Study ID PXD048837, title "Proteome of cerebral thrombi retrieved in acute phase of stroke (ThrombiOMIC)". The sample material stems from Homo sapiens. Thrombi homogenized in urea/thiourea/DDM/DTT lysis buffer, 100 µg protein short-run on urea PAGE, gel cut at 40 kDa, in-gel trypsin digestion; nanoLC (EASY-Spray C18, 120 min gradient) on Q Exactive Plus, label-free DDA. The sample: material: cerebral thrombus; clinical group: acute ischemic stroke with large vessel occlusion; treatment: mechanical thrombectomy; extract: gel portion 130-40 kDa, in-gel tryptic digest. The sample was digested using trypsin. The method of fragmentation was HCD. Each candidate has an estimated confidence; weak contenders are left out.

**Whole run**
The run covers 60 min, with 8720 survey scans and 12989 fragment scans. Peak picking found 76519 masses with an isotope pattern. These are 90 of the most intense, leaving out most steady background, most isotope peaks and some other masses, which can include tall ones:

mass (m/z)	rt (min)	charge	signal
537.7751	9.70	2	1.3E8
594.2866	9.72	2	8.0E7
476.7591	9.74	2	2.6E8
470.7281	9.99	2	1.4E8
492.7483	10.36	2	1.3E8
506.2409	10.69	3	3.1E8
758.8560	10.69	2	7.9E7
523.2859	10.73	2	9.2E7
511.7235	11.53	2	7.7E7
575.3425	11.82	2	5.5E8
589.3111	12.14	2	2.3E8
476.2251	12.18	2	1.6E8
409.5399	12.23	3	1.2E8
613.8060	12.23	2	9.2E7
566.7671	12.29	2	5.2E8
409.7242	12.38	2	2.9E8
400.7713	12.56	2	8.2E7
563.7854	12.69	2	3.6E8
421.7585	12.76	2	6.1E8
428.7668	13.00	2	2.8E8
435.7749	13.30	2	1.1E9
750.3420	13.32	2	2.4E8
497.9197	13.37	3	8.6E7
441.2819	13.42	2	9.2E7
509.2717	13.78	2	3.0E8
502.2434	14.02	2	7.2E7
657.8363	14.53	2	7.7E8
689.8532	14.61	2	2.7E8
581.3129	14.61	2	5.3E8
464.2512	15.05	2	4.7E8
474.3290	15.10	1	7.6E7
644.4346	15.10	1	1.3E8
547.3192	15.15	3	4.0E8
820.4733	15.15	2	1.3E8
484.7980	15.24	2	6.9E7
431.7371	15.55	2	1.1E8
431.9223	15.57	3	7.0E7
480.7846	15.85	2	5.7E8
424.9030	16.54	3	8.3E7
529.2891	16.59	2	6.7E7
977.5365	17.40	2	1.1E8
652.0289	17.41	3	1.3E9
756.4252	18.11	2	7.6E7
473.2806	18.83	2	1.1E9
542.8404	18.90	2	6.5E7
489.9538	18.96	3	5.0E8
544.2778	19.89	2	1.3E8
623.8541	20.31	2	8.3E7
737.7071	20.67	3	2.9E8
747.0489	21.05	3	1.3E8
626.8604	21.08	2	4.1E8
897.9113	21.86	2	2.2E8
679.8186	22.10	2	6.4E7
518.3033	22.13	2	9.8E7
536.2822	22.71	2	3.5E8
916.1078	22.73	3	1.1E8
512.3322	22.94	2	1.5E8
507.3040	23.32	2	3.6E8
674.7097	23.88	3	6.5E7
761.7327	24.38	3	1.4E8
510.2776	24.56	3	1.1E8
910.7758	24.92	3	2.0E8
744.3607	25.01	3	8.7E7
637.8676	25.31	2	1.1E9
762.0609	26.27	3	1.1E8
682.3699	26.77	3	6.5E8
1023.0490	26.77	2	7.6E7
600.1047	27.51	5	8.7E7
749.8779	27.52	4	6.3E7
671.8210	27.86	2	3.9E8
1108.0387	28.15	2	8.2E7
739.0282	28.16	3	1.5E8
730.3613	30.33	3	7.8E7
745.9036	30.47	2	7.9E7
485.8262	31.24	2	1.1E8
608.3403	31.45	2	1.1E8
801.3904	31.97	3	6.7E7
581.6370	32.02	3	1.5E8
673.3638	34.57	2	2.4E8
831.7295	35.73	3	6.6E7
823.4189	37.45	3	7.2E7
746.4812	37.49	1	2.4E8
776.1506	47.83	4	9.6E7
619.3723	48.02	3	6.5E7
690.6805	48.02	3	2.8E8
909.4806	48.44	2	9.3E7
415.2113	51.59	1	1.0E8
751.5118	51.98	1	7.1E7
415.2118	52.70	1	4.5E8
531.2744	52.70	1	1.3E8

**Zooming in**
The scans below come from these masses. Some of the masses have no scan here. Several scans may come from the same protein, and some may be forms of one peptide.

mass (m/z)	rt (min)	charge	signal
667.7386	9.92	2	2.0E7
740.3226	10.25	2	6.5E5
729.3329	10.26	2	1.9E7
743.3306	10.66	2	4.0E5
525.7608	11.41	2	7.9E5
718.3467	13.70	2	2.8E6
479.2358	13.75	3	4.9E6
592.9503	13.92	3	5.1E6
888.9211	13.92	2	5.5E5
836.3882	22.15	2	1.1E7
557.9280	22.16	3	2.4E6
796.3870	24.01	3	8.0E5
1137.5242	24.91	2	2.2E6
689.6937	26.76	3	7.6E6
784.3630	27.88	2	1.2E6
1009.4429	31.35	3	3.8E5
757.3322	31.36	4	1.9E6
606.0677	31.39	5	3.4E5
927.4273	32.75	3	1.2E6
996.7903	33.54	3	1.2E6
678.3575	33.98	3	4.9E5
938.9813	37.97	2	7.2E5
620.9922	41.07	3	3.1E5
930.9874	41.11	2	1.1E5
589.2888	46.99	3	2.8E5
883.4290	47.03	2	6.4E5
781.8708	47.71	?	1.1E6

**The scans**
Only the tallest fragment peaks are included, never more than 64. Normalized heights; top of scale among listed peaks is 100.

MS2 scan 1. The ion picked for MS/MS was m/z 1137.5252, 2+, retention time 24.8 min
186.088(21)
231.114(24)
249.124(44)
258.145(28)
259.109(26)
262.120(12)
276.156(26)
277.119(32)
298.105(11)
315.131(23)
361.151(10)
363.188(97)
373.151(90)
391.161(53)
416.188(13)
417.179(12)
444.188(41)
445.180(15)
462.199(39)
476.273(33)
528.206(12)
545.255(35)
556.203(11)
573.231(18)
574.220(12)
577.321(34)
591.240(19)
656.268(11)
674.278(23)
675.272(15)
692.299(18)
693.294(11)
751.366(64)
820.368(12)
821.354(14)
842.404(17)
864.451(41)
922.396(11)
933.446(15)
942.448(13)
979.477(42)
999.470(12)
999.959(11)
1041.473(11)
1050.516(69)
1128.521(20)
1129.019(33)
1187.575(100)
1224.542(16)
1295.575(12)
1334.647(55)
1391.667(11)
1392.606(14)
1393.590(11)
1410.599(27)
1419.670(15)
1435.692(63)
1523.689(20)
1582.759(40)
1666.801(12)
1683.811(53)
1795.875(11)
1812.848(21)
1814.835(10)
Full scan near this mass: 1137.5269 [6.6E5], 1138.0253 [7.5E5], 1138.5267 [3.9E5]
Sequences that fit: {"EFNAETFTFHADIC(+71.04)TLSEK": "99%"}
From: Albumin (ALB, P02768)
Explained peaks: 1187.575 is y10+ | 363.188 is y3+ | 373.151 is b3-H2O+ | 1050.516 is y9+ | 751.366 is y6+ | 1435.692 is y12+ | 1334.647 is y11+ | 1683.811 is y14+ | 391.161 is b3+ | 249.124 is a2+ | 979.477 is y8+ | 864.451 is y7+ | 444.188 is b4-H2O+ | 1582.759 is y13+ | 462.199 is b4+ | 577.321 is y5+ | 476.273 is y4+ | 1129.019 is precursor-NH3++ | 277.119 is b2+ | 258.145 is y2-H2O+ | 1410.599 is b12+ | 276.156 is y2+ | 259.109 is b2-H2O+ | 674.278 is b6-H2O+ | 315.131 is internal NAE | 186.088 is internal NA | 1812.848 is y15+ | 1128.521 is precursor-H2O++ | 1523.689 is b13+ | 591.240 is b5+ | 573.231 is b5-H2O+ | 842.404 is y14++ | 1224.542 is b10+ | 933.446 is y16-H2O++ | 821.354 is b7-H2O+ | 942.448 is y16++ | 262.120 is internal FN | 574.220 is b5-NH3+ | 999.470 is y17++ | 1295.575 is b11+ | 922.396 is b8-H2O+ | 999.959 is b17++

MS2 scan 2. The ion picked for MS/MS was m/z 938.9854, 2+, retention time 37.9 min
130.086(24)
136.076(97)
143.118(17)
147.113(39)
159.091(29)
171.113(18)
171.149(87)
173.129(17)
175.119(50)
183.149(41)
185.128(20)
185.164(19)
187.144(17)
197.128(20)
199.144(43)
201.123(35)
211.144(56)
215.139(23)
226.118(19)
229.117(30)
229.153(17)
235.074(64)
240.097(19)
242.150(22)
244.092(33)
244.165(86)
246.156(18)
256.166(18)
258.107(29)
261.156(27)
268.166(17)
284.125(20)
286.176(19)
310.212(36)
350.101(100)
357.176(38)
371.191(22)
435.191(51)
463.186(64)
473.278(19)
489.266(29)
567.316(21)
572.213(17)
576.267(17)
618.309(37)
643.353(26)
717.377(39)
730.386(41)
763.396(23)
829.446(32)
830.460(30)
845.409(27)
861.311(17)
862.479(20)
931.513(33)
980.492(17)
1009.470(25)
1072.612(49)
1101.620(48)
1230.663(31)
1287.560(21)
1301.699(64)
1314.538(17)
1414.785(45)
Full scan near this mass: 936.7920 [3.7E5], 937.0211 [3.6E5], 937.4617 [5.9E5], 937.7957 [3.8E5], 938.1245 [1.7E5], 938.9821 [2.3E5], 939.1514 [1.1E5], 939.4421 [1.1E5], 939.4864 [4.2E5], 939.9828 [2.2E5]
Sequences that fit: {"M(+15.99)SDILAEGITIVEDINK": "99%"}
From: Syntaxin-binding protein 2 (STXBP2, Q15833)
Explained peaks: 350.101 is b3+ | 235.074 is b2+ | 1301.699 is y12+ | 463.186 is b4+ | 435.191 is a4+ | 1101.620 is y10+ | 1414.785 is y13+ | 147.113 is y1+ | 717.377 is y6+ | 618.309 is y5+ | 931.513 is y8+ | 1230.663 is y11+ | 830.460 is y7+ | 489.266 is y4+ | 258.107 is internal AEG | 261.156 is y2+ | 130.086 is y1-NH3+ | 371.191 is internal LAEG | 240.097 is internal AEG-H2O | 576.267 is b5+

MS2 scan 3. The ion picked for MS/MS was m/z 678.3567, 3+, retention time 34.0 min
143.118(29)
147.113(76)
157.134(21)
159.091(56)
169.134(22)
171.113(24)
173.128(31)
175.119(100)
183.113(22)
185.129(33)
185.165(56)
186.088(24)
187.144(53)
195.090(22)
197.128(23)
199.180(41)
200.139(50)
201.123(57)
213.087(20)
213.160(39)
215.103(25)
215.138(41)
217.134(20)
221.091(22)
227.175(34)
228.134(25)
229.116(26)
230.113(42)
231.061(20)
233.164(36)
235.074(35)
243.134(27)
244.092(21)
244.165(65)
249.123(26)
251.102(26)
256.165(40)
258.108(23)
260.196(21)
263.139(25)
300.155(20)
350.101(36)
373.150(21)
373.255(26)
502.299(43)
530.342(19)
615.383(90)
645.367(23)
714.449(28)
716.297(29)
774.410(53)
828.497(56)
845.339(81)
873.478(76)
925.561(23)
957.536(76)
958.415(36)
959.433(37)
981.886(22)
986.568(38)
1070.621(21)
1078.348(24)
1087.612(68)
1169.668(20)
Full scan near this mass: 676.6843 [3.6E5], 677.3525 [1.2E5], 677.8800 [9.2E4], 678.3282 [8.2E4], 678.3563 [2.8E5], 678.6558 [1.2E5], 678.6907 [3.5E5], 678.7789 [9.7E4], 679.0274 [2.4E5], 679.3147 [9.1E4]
Against scan 2, this peptide measures about 156.09 Da heavier. Recurring here: scan 2's b2+ and b3+. Moved by the same mass: scan 2's y4+ to 645.367 (y5+ here), y5+ to 774.410 (y6+ here), y6+ to 873.478 (y7+ here), y7+ to 986.568 (y8+ here), y8+ to 1087.612 (y9+ here).
Sequences that fit: {"M(+15.99)SDILAEGITIVEDINKR": "99%"}
From: Syntaxin-binding protein 2 (STXBP2, Q15833)
Explained peaks: 175.119 is y1+ | 873.478 is y7+ | 1087.612 is y9+ | 774.410 is y6+ | 986.568 is y8+ | 350.101 is b3+ | 235.074 is b2+ | 645.367 is y5+ | 530.342 is y4+

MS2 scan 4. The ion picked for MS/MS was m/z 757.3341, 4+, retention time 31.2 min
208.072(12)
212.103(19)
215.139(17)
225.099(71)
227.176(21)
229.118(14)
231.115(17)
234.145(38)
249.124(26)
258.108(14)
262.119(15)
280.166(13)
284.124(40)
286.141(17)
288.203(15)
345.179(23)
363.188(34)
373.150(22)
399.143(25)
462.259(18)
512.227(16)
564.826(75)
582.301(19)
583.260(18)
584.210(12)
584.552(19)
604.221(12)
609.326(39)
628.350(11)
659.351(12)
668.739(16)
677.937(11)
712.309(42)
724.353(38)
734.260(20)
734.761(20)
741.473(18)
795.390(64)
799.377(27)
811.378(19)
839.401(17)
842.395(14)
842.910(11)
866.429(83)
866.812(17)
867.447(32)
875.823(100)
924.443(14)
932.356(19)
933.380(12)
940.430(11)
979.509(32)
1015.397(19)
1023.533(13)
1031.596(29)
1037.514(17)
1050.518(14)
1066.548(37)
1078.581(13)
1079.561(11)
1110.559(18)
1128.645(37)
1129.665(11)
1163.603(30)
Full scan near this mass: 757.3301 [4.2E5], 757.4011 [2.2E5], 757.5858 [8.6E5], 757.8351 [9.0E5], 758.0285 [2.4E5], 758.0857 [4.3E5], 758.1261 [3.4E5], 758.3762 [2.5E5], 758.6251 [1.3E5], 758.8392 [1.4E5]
Sequences that fit: {"SHC(+71.04)IAEVENDEMPADLPSLAADFVESK, carrying a potassium ion in place of a proton (+37.956 Da) at an undetermined site": "90%"}
From: Albumin (ALB, P02768)
Explained peaks: 875.823 is b15++ | 866.429 is y8+ | 225.099 is b2+ | 795.390 is y7+ | 712.309 is b6+ | 284.124 is internal PAD | 609.326 is y5+ | 234.145 is y2+ | 724.353 is y6+ | 1066.548 is y10+ | 363.188 is y3+ | 979.509 is y9+ | 1163.603 is y11+ | 399.143 is b3+ | 345.179 is y3-H2O+ | 734.761 is b12++ iso1 | 734.260 is b12++ | 811.378 is b7+ | 582.301 is y11++ | 932.356 is b16++ | 1015.397 is b18-H2O++ | 583.260 is b5+ | 462.259 is y4+ | 866.812 is b15-H2O++ | 512.227 is b4+ | 668.739 is b11++ | 258.108 is internal AAD | 229.118 is internal EV | 604.221 is b10++ | 940.430 is b8+

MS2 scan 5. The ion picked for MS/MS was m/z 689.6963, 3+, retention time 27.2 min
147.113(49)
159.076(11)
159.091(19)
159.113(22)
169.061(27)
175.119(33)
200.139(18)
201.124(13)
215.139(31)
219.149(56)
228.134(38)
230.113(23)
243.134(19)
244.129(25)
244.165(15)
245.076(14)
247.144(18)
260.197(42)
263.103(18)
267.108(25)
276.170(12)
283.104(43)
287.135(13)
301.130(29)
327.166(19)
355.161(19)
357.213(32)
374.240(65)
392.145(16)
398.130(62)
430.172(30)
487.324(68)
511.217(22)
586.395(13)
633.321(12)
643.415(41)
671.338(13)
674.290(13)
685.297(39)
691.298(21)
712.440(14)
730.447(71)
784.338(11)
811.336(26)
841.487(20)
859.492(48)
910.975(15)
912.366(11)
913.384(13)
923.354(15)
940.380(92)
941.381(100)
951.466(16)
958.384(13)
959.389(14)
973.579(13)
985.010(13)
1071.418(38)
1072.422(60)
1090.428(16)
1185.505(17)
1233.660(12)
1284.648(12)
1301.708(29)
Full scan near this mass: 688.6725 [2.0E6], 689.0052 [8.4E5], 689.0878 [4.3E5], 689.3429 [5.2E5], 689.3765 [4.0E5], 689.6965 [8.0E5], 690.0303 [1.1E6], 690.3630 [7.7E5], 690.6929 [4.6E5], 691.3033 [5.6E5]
Sequences that fit: {"VFDEFKPLVEEPQNLIK and a sodium ion in place of a proton (+21.982 Da), position not fixed by the fragments": "40%", "anything else": "60%"}
From: Albumin (ALB, P02768), if the peptide is right
Explained peaks: 487.324 is y4+ | 219.149 is a2+ | 147.113 is y1+ | 260.197 is y2+ | 1301.708 is y11+ | 247.144 is b2+ | 244.165 is y4++ | 910.975 is y15++ | 712.440 is y6+

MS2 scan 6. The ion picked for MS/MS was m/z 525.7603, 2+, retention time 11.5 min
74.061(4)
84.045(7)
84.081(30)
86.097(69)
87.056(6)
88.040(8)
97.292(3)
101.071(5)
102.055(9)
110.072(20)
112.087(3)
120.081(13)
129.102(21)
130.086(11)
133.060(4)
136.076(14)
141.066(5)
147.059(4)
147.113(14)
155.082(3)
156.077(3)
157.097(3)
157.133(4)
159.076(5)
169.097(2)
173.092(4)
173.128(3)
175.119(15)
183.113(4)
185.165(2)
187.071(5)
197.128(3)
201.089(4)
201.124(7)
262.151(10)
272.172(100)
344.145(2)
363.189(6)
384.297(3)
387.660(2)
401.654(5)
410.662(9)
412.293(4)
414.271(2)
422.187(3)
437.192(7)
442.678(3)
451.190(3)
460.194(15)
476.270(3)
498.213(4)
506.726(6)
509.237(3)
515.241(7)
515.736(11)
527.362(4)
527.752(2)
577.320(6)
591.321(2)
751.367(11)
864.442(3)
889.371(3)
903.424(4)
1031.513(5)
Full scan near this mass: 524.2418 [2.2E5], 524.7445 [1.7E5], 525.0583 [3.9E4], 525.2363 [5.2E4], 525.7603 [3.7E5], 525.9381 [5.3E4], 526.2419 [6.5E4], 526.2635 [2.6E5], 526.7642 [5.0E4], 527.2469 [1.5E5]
Against scan 1, the neutral mass is about 1223.53 Da lighter. Shared peaks include scan 1's y3+, y4+, y5+, y6+ and y7+. Moved by the same mass: scan 1's b12+ to 187.071 (b2+ here).
Sequences that fit: {"ADIC(+71.04)TLSEK": "95%"}
From: Albumin (ALB, P02768)
Explained peaks: 86.097 is immonium L/I | 84.081 is immonium K-NH3 | 129.102 is y1-H2O+ | 147.113 is y1+ | 751.367 is y6+ | 130.086 is y1-NH3+ | 102.055 is immonium E | 88.040 is immonium D | 84.045 is immonium E-H2O | 577.320 is y5+ | 363.189 is y3+ | 159.076 is a2+ | 187.071 is b2+ | 74.061 is immonium T | 864.442 is y7+ | 476.270 is y4+

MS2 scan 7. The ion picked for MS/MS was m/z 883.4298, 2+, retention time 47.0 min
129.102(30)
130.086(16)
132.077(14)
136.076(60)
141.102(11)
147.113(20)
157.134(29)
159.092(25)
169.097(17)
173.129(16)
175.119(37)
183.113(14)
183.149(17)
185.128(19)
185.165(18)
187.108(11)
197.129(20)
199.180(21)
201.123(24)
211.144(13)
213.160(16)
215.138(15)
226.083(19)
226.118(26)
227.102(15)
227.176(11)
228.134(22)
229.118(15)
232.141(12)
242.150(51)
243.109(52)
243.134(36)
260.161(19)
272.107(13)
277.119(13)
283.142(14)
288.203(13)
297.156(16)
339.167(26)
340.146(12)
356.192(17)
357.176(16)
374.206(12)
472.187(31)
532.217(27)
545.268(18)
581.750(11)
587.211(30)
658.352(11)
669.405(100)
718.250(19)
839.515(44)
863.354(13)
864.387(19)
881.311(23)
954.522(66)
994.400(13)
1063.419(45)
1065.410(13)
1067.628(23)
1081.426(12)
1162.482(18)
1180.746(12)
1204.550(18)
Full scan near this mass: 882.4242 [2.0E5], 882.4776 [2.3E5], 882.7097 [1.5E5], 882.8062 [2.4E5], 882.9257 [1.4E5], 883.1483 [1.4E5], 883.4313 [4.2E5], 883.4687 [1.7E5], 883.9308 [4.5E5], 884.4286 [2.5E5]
Sequences that fit: {"MPC(+71.04)AEDYLSVVLNQL": "90%"}
From: Albumin (ALB, P02768)
Explained peaks: 136.076 is immonium Y | 242.150 is y2-H2O+ | 1063.419 is b9-H2O+ | 243.134 is y2-NH3+ | 881.311 is b7+ | 260.161 is y2+ | 718.250 is b6+ | 1162.482 is b10-H2O+ | 356.192 is y3-H2O+ | 357.176 is y3-NH3+ | 994.400 is b8+ | 1081.426 is b9+ | 374.206 is y3+

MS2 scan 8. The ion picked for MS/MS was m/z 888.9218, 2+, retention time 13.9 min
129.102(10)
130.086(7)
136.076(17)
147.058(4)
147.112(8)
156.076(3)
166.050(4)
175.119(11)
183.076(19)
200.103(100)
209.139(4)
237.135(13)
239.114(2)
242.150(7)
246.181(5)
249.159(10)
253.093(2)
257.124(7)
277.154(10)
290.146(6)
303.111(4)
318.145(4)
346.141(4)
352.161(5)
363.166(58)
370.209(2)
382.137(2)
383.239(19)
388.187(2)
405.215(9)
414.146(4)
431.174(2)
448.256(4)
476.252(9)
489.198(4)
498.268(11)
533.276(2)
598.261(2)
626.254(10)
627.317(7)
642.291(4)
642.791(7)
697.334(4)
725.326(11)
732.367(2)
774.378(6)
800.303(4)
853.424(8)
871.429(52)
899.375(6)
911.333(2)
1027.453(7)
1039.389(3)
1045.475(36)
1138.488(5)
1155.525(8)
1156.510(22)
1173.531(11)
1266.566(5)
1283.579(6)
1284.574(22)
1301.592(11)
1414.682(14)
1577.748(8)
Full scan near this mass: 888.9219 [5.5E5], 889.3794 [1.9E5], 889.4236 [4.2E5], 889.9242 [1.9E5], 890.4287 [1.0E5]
Sequences that fit: {"AQYLQQC(+71.04)PFEDHVK": "99%"}
From: Albumin (ALB, P02768)
Explained peaks: 200.103 is b2+ | 363.166 is b3+ | 871.429 is y7+ | 1045.475 is y8+ | 1156.510 is y9-NH3+ | 1284.574 is y10-NH3+ | 183.076 is b2-NH3+ | 383.239 is y3+ | 136.076 is immonium Y | 1414.682 is y11+ | 237.135 is internal HV | 1173.531 is y9+ | 1301.592 is y10+ | 725.326 is internal PFEDHV | 498.268 is y4+ | 129.102 is y1-H2O+ | 277.154 is internal YL | 626.254 is internal PFEDH | 249.159 is internal YL-CO | 476.252 is b4+ | 405.215 is internal QYL | 147.112 is y1+ | 853.424 is y7-H2O+ | 1577.748 is y12+ | 1155.525 is y9-H2O+ | 130.086 is y1-NH3+ | 242.150 is internal LQ | 257.124 is internal QQ | 642.791 is y10-NH3++ | 774.378 is y6+ | 1283.579 is y10-H2O+ | 246.181 is y2+ | 352.161 is internal DHV | 346.141 is b3-NH3+ | 489.198 is internal PFED | 209.139 is internal HV-CO | 448.256 is a4+ | 642.291 is y10-H2O++ | 303.111 is internal QC(+71.04) | 253.093 is internal DH | 431.174 is internal QQC(+71.04) | 370.209 is internal LQQ | 382.137 is internal EDH | 732.367 is b6+

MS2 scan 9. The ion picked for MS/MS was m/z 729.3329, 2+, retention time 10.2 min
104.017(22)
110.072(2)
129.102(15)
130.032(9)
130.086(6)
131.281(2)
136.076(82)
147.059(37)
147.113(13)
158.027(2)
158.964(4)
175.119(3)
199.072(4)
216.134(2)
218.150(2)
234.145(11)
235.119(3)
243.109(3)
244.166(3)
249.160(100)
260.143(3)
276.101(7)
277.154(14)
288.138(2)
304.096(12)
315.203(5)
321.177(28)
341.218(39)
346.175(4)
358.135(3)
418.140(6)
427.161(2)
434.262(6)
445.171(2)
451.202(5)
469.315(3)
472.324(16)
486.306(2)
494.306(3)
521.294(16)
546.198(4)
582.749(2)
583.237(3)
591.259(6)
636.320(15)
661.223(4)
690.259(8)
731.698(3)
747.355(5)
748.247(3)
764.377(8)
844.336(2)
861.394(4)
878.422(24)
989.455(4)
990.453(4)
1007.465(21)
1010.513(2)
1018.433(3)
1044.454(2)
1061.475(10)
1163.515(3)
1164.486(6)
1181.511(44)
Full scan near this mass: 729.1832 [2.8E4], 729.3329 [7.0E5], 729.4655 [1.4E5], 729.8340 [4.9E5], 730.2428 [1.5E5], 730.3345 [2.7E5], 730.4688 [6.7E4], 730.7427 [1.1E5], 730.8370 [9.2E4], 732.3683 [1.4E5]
Sequences that fit: {"YIC(+71.04)ENQDSISSK": "99%"}
From: Albumin (ALB, P02768)
Explained peaks: 249.160 is a2+ | 136.076 is immonium Y | 1181.511 is y10+ | 321.177 is y3+ | 878.422 is y8+ | 1007.465 is y9+ | 521.294 is y5+ | 129.102 is y1-H2O+ | 636.320 is y6+ | 277.154 is b2+ | 147.113 is y1+ | 304.096 is internal C(+71.04)E | 234.145 is y2+ | 764.377 is y7+ | 276.101 is internal C(+71.04)E-CO | 434.262 is y4+ | 591.259 is y10++ | 1164.486 is y10-NH3+ | 130.086 is y1-NH3+ | 418.140 is internal C(+71.04)EN | 451.202 is b3+ | 747.355 is y7-NH3+ | 861.394 is y8-NH3+ | 990.453 is y9-H2O+ iso1 | 546.198 is internal C(+71.04)ENQ | 989.455 is y9-H2O+ | 260.143 is internal IC(+71.04)-CO | 243.109 is internal NQ | 358.135 is internal NQD | 216.134 is y2-H2O+ | 582.749 is y10-NH3++ | 288.138 is internal IC(+71.04) | 445.171 is internal NQDS

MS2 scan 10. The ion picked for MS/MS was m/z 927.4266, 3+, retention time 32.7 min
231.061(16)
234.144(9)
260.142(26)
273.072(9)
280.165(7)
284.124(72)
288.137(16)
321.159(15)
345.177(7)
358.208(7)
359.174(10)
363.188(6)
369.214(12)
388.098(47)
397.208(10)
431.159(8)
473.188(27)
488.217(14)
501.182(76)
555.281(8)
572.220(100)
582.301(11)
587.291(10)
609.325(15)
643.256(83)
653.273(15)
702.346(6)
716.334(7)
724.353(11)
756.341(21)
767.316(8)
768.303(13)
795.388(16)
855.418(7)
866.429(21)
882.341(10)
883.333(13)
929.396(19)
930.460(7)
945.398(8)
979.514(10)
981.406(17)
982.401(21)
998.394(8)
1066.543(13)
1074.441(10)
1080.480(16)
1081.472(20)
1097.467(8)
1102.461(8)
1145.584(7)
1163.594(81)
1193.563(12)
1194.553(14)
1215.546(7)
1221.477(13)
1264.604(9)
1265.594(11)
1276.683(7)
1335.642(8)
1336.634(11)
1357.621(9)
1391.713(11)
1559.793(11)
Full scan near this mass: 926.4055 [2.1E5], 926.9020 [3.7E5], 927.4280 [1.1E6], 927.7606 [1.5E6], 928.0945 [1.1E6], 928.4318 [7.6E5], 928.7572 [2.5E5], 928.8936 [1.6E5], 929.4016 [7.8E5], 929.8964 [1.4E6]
Against scan 4, the neutral mass is about 246.05 Da lighter. Recurring here: scan 4's y5+, y6+, y7+, y8+, y9+, y10+, y11+ and y11++.
Sequences that fit: {"C(+71.04)IAEVENDEM(+15.99)PADLPSLAADFVESK": "99%"}
From: Albumin (ALB, P02768)
Explained peaks: 1163.594 is y11+ | 284.124 is internal PAD | 260.142 is a2+ | 866.429 is y8+ | 288.137 is b2+ | 795.388 is y7+ | 609.325 is y5+ | 488.217 is b4+ | 1066.543 is y10+ | 1221.477 is b10+ | 369.214 is internal PSLA | 1559.793 is y15+ | 582.301 is y11++ | 1391.713 is y13+ | 724.353 is y6+ | 979.514 is y9+ | 587.291 is b5+ | 397.208 is internal PADL | 1074.441 is b9+ | 359.174 is b3+ | 234.144 is y2+ | 945.398 is b8+ | 431.159 is internal M(+15.99)PAD | 555.281 is internal PSLAAD | 1276.683 is y12+ | 716.334 is b6+ | 345.177 is y3-H2O+ | 1145.584 is y11-H2O+ | 363.188 is y3+

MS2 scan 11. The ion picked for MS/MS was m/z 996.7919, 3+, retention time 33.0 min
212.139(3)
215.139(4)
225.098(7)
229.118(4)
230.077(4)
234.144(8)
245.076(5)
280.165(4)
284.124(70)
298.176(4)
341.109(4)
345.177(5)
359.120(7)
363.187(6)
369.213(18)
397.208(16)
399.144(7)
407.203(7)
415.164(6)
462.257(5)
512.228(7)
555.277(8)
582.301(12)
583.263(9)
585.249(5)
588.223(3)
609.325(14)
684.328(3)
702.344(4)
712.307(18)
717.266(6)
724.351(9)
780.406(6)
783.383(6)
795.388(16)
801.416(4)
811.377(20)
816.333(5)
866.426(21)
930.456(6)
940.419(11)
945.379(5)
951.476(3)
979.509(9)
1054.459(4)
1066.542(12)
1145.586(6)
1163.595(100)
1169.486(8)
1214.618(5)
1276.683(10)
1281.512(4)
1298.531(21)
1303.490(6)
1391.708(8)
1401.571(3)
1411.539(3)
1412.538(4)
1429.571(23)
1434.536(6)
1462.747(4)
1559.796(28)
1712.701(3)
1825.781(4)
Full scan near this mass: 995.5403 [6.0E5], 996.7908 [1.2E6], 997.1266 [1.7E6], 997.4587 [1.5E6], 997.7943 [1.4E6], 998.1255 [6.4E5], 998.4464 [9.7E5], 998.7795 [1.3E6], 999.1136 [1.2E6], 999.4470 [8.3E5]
Relative to scan 4, the neutral mass is about 37.95 Da lighter. The peaks in common include that scan's y5+, y6+, y7+, y8+, y9+, y10+, y11+ and y11++. Moved by the same mass, divided by the ion's charge: scan 4's b10++ to 585.249.
Sequences that fit: {"SHC(+71.04)IAEVENDEMPADLPSLAADFVESK": "99%"}
From: Albumin (ALB, P02768)
Explained peaks: 1163.595 is y11+ | 284.124 is internal PAD | 1559.796 is y15+ | 1429.571 is b12+ | 1298.531 is b11+ | 866.426 is y8+ | 811.377 is b7+ | 712.307 is b6+ | 369.213 is internal PSLA | 795.388 is y7+ | 397.208 is internal PADL | 609.325 is y5+ | 582.301 is y11++ | 1066.542 is y10+ | 940.419 is b8+ | 1276.683 is y12+ | 724.351 is y6+ | 583.263 is b5+ | 979.509 is y9+ | 234.144 is y2+ | 1391.708 is y13+ | 555.277 is internal PSLAAD | 1169.486 is b10+ | 359.120 is internal END | 225.098 is b2+ | 399.144 is b3+ | 512.228 is b4+ | 783.383 is a7+ | 363.187 is y3+ | 415.164 is internal MPAD | 780.406 is y15++ | 1145.586 is y11-H2O+ | 345.177 is y3-H2O+ | 245.076 is internal DE | 585.249 is b10++ | 462.257 is y4+ | 298.176 is internal LPS | 341.109 is internal END-H2O | 230.077 is internal ND | 1412.538 is b12-NH3+ | 1462.747 is y14+ | 280.165 is internal LPS-H2O | 229.118 is internal EV | 1054.459 is b9+ | 1825.781 is b16+ | 1281.512 is b11-NH3+ | 1712.701 is b15+ | 1401.571 is a12+

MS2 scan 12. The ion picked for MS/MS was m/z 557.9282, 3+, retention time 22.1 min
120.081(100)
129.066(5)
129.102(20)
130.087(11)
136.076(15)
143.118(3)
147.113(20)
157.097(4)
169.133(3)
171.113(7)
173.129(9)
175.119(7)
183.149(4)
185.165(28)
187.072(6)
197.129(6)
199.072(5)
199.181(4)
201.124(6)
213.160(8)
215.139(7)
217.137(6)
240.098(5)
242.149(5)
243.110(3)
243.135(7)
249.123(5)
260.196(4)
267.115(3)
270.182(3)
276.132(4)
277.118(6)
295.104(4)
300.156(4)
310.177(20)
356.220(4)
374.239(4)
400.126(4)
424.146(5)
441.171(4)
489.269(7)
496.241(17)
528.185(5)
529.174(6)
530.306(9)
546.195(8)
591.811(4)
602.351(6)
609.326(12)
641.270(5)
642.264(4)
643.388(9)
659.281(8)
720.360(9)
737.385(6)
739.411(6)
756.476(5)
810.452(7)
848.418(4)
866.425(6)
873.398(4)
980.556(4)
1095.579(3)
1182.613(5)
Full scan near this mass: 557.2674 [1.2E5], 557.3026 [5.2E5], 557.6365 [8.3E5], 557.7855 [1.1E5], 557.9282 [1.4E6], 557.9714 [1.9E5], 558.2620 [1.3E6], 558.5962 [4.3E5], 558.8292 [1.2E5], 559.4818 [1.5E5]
Sequences that fit: {"QNC(+71.04)ELFEQLGEYK": "99%"}
From: Albumin (ALB, P02768)
Explained peaks: 120.081 is immonium F | 310.177 is y2+ | 129.102 is y1-H2O+ | 147.113 is y1+ | 496.241 is y4+ | 136.076 is immonium Y | 609.326 is y5+ | 130.087 is y1-NH3+ | 720.360 is y6-NH3+ | 546.195 is b4+ | 659.281 is b5+ | 215.139 is internal EL-CO | 243.135 is internal EL | 171.113 is internal LG | 737.385 is y6+ | 277.118 is internal FE | 529.174 is b4-NH3+ | 866.425 is y7+ | 187.072 is internal GE | 528.185 is b4-H2O+ | 641.270 is b5-H2O+ | 242.149 is internal QL | 249.123 is internal FE-CO | 642.264 is b5-NH3+ | 300.156 is internal LGE | 400.126 is b3-NH3+ | 848.418 is y7-H2O+ | 243.110 is b2+ | 143.118 is internal LG-CO

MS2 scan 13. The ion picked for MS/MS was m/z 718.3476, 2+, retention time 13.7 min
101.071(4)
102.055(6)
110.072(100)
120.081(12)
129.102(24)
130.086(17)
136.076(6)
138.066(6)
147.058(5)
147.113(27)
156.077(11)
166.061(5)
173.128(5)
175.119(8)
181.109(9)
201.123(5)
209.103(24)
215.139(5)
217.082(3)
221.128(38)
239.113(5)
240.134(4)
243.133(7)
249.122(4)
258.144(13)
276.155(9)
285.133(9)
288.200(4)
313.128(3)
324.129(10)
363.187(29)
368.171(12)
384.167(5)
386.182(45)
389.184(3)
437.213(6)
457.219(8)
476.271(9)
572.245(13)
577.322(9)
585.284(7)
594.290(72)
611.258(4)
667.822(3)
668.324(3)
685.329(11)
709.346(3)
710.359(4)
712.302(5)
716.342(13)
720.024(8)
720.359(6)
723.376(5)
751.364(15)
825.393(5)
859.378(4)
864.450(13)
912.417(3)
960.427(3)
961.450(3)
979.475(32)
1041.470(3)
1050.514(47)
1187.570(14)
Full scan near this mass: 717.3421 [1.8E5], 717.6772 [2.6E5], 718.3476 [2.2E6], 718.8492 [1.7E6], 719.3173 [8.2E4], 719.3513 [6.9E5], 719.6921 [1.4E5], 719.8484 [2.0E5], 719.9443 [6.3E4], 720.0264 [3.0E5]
Against scan 6, the neutral mass is about 385.17 Da heavier. Recurring here: that scan's y1+, y3+, y4+, y5+, y6+ and y7+. Shifted by that mass: scan 6's b2+ to 572.245 (b5+ here).
Sequences that fit: {"TFHADIC(+71.04)TLSEK": "99%"}
From: Albumin (ALB, P02768)
Explained peaks: 110.072 is immonium H | 594.290 is y10++ | 1050.514 is y9+ | 386.182 is b3+ | 221.128 is a2+ | 979.475 is y8+ | 363.187 is y3+ | 147.113 is y1+ | 209.103 is internal HA | 129.102 is y1-H2O+ | 130.086 is y1-NH3+ | 751.364 is y6+ | 1187.570 is y10+ | 864.450 is y7+ | 572.245 is b5+ | 258.144 is y2-H2O+ | 368.171 is b3-H2O+ | 120.081 is immonium F | 685.329 is b6+ | 324.129 is internal HAD | 476.271 is y4+ | 276.155 is y2+ | 577.322 is y5+ | 181.109 is internal HA-CO | 285.133 is internal FH | 457.219 is b4+ | 585.284 is y10-H2O++ | 437.213 is internal HADI | 102.055 is immonium E | 215.139 is internal TL | 201.123 is internal LS | 173.128 is internal LS-CO | 249.122 is b2+ | 859.378 is b7+ | 960.427 is b8+ | 217.082 is internal SE | 389.184 is internal IC(+71.04)T | 709.346 is precursor-H2O++ | 668.324 is y11++ iso1 | 667.822 is y11++

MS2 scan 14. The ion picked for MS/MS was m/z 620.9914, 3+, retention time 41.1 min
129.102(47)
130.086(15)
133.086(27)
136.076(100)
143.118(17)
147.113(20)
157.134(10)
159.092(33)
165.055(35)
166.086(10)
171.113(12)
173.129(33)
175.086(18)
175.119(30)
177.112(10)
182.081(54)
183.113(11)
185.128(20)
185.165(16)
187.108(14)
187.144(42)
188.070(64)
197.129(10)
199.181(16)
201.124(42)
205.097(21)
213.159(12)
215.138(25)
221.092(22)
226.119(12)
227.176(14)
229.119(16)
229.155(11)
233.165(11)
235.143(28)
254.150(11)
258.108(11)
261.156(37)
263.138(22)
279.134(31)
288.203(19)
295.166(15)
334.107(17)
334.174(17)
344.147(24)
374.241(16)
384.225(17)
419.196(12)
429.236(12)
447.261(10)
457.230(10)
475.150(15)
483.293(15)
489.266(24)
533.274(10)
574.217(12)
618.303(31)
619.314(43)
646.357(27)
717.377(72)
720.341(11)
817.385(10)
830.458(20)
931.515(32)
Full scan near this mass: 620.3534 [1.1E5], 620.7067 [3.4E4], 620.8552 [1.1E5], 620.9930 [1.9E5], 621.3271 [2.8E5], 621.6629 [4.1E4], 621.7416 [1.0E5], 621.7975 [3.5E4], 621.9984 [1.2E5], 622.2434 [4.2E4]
Against scan 2, this peptide measures about 16.00 Da lighter. Shared peaks include scan 2's y1+, y2+, y4+, y5+, y6+, y7+ and y8+. Shifted by that mass: scan 2's b3+ to 334.107.
Sequences that fit: {"MSDILAEGITIVEDINK": "99%"}
From: Syntaxin-binding protein 2 (STXBP2, Q15833)
Explained peaks: 717.377 is y6+ | 129.102 is y1-H2O+ | 261.156 is y2+ | 931.515 is y8+ | 618.303 is y5+ | 489.266 is y4+ | 830.458 is y7+ | 147.113 is y1+ | 334.107 is b3+ | 374.241 is y3+ | 130.086 is y1-NH3+ | 817.385 is b8+

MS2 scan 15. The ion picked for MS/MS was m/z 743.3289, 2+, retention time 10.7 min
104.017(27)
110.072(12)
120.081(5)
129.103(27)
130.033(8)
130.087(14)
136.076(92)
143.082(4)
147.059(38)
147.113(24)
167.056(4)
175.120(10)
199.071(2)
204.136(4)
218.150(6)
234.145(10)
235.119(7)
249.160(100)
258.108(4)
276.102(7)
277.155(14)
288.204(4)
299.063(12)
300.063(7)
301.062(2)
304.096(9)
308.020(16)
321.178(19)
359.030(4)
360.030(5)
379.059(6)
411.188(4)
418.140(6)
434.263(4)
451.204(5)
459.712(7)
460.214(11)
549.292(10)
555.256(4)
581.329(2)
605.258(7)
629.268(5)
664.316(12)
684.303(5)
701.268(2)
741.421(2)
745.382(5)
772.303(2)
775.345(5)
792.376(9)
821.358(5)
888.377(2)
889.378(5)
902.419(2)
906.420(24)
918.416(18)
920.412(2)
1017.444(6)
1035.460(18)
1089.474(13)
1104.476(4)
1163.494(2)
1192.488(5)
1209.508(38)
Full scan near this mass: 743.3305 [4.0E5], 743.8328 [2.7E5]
Relative to scan 9, this peptide measures about 27.99 Da heavier. Shared peaks include scan 9's b2+, b3+, y1+, y2+, y3+ and y4+. Moved by the same mass: that scan's y5+ to 549.292, y6+ to 664.316, y7+ to 792.376, y8+ to 906.420, y9+ to 1035.460.
Sequences that fit: {"YIC(+71.04)ENQDS(+27.99)ISSK": "90%"}
From: Albumin (ALB, P02768)
Explained peaks: 249.160 is a2+ | 136.076 is immonium Y | 1209.508 is y10+ | 129.103 is y1-H2O+ | 906.420 is y8+ | 147.113 is y1+ | 321.178 is y3+ | 1035.460 is y9+ | 277.155 is b2+ | 130.087 is y1-NH3+ | 664.316 is y6+ | 549.292 is y5+ | 234.145 is y2+ | 304.096 is internal C(+71.04)E | 792.376 is y7+ | 276.102 is internal C(+71.04)E-CO | 605.258 is y10++ | 418.140 is internal C(+71.04)EN | 1017.444 is y9-H2O+ | 1192.488 is y10-NH3+ | 451.204 is b3+ | 775.345 is y7-NH3+ | 434.263 is y4+

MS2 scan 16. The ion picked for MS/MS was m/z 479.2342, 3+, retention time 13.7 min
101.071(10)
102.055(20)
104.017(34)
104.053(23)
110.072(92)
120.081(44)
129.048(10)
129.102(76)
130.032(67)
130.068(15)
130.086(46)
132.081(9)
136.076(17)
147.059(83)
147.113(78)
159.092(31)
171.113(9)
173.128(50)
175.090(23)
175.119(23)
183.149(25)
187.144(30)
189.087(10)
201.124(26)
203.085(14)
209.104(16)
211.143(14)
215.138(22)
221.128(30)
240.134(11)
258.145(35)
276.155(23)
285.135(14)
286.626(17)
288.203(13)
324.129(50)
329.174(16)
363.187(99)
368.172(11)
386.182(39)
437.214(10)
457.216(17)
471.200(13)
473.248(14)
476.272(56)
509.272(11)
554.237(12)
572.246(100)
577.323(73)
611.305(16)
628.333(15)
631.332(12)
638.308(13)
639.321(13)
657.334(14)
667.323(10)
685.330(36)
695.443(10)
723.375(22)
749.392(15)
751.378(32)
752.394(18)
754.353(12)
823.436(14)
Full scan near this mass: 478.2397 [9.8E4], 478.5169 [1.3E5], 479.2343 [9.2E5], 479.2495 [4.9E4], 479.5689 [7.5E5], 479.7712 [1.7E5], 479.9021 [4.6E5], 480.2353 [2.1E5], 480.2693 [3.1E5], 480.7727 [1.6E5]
The same neutral mass as scan 13, at another charge and at about the same time. The peaks in common include scan 13's b4+, b5+, b6+, y1+, y2+, y3+, y4+ and y5+.
Sequences that fit: {"TFHADIC(+71.04)TLSEK": "99%"}
From: Albumin (ALB, P02768)
Explained peaks: 572.246 is b5+ | 363.187 is y3+ | 110.072 is immonium H | 147.113 is y1+ | 129.102 is y1-H2O+ | 577.323 is y5+ | 476.272 is y4+ | 324.129 is internal HAD | 173.128 is internal LS-CO | 130.086 is y1-NH3+ | 120.081 is immonium F | 386.182 is b3+ | 685.330 is b6+ | 258.145 is y2-H2O+ | 221.128 is a2+ | 187.144 is internal TL-CO | 201.124 is internal LS | 276.155 is y2+ | 215.138 is internal TL | 102.055 is immonium E | 457.216 is b4+ | 286.626 is b5++ | 209.104 is internal HA | 130.068 is y2-NH3++ | 657.334 is a6+ | 285.135 is internal FH | 471.200 is internal FHAD | 554.237 is b5-H2O+ | 368.172 is b3-H2O+ | 437.214 is internal HADI | 667.323 is b6-H2O+

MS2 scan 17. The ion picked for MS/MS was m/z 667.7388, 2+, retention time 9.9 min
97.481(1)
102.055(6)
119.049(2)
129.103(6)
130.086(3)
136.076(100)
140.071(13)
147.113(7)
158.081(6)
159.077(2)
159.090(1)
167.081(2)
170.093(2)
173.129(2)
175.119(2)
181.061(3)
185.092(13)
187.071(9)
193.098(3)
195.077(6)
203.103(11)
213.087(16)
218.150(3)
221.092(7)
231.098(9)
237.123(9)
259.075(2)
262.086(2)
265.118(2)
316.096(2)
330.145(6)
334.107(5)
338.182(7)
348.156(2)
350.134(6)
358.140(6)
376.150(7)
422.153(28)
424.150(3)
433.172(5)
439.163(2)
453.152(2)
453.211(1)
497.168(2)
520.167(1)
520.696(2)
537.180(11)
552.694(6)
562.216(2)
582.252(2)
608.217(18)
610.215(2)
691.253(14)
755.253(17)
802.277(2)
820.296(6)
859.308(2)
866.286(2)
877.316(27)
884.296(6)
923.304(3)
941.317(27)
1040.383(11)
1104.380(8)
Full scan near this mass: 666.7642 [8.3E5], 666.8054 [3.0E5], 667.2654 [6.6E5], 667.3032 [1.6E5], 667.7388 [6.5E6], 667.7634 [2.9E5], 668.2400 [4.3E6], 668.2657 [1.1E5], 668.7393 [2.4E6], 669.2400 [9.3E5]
Sequences that fit: {"ETYGEMADC(+71.04)C(+71.04)A": "85%", "anything else": "15%"}
From: Albumin (ALB, P02768)
Explained peaks: 136.076 is immonium Y | 941.317 is y8+ | 755.253 is y6+ | 213.087 is b2-H2O+ | 203.103 is a2+ | 231.098 is b2+ | 237.123 is internal TY-CO | 187.071 is internal GE | 1104.380 is y9+ | 221.092 is internal YG | 376.150 is b3-H2O+ | 350.134 is internal YGE | 884.296 is y7+ | 102.055 is a1+ | 433.172 is b4-H2O+ | 923.304 is y8-H2O+ | 193.098 is internal YG-CO | 866.286 is y7-H2O+ | 562.216 is b5-H2O+ | 159.077 is internal GE-CO | 265.118 is internal TY

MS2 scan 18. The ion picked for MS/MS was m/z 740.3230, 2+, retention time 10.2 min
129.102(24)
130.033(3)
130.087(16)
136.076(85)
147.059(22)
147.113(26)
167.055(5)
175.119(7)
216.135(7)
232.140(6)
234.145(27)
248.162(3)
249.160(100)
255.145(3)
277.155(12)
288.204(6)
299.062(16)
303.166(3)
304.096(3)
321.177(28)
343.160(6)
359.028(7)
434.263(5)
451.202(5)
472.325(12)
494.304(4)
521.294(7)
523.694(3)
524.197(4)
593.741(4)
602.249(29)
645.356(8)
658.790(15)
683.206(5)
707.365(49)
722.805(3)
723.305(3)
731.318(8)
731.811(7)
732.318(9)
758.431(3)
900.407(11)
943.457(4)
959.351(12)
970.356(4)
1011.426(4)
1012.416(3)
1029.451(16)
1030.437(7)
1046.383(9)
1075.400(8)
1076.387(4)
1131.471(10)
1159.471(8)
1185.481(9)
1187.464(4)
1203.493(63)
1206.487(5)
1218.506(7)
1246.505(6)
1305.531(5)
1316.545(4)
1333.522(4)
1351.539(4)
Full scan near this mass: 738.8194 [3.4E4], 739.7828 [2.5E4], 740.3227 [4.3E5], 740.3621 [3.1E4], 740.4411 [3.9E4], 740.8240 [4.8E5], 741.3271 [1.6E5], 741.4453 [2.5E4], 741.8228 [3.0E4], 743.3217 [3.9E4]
Compared with scan 9, this peptide measures about 21.98 Da heavier. The peaks in common include that scan's b2+, b3+, y1+, y2+, y3+, y4+ and y5+. Shifted by that mass, divided by the ion's charge: scan 9's y8+ to 900.407, y9+ to 1029.451, y10+ to 1203.493, y10++ to 602.249.
Sequences that fit: {"YIC(+71.04)ENQDSISSK with a sodium ion in place of a proton (+21.982 Da) (unlocalised)": "90%"}
From: Albumin (ALB, P02768)
Explained peaks: 249.160 is a2+ | 136.076 is immonium Y | 1203.493 is y10+ | 602.249 is y10++ | 321.177 is y3+ | 234.145 is y2+ | 147.113 is y1+ | 129.102 is y1-H2O+ | 130.087 is y1-NH3+ | 1029.451 is y9+ | 658.790 is y11++ | 959.351 is b7+ | 277.155 is b2+ | 900.407 is y8+ | 1131.471 is a9+ | 1046.383 is b8+ | 1185.481 is y10-H2O+ | 732.318 is precursor-NH3++ iso1 | 731.318 is precursor-H2O++ | 1159.471 is b9+ | 521.294 is y5+ | 731.811 is precursor-NH3++ | 216.135 is y2-H2O+ | 1218.506 is a10+ | 1246.505 is b10+ | 451.202 is b3+ | 434.263 is y4+ | 1011.426 is y9-H2O+ | 593.741 is y10-NH3++ | 1333.522 is b11+ | 303.166 is y3-H2O+ | 1012.416 is y9-NH3+ | 304.096 is internal C(+71.04)E

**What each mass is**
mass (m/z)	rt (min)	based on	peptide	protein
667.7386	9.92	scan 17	ETYGEMADC(+71.04)C(+71.04)A	ALB
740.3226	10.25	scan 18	YIC(+71.04)ENQDSISSK with a sodium ion in place of a proton (+21.982 Da); the site is not settled	ALB
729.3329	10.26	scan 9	YIC(+71.04)ENQDSISSK	ALB
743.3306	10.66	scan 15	YIC(+71.04)ENQDS(+27.99)ISSK	ALB
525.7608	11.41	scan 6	ADIC(+71.04)TLSEK	ALB
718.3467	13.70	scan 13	TFHADIC(+71.04)TLSEK	ALB
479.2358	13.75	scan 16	TFHADIC(+71.04)TLSEK	ALB
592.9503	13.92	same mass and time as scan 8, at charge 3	AQYLQQC(+71.04)PFEDHVK	ALB
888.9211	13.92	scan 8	AQYLQQC(+71.04)PFEDHVK	ALB
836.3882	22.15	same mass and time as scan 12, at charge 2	QNC(+71.04)ELFEQLGEYK	ALB
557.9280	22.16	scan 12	QNC(+71.04)ELFEQLGEYK	ALB
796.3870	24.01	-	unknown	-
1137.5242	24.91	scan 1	EFNAETFTFHADIC(+71.04)TLSEK	ALB
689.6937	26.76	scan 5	VFDEFKPLVEEPQNLIK + a sodium ion in place of a proton (+21.982 Da) (site open) (only a guess)	ALB, if the peptide is right
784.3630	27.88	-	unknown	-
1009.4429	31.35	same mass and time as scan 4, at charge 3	SHC(+71.04)IAEVENDEMPADLPSLAADFVESK with a potassium ion in place of a proton (+37.956 Da) (unlocalised)	ALB
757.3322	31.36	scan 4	SHC(+71.04)IAEVENDEMPADLPSLAADFVESK plus a potassium ion in place of a proton (+37.956 Da), site not determined	ALB
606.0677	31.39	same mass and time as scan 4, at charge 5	SHC(+71.04)IAEVENDEMPADLPSLAADFVESK with a potassium ion in place of a proton (+37.956 Da) (unlocalised)	ALB
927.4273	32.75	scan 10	C(+71.04)IAEVENDEM(+15.99)PADLPSLAADFVESK	ALB
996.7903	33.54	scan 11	SHC(+71.04)IAEVENDEMPADLPSLAADFVESK	ALB
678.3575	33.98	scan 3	M(+15.99)SDILAEGITIVEDINKR	STXBP2
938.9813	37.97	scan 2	M(+15.99)SDILAEGITIVEDINK	STXBP2
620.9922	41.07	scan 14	MSDILAEGITIVEDINK	STXBP2
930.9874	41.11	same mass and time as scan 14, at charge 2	MSDILAEGITIVEDINK	STXBP2
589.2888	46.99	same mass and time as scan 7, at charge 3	MPC(+71.04)AEDYLSVVLNQL	ALB
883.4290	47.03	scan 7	MPC(+71.04)AEDYLSVVLNQL	ALB
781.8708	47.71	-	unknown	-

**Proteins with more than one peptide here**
- Scans 1, 4, 6, 7, 8, 9, 10, 11, 12, 13, 15, 16, 17 and 18: 10 peptides of Albumin (ALB, P02768). These scans cover residues 52-65, 106-116, 287-298, 311-337, 414-426, 470-484 and 525-543 of its 609 residues. Scan 5 may belong here too.
- Scans 2, 3 and 14: 2 peptides of Syntaxin-binding protein 2 (STXBP2, Q15833). These scans cover residues 47-64 of its 593 residues.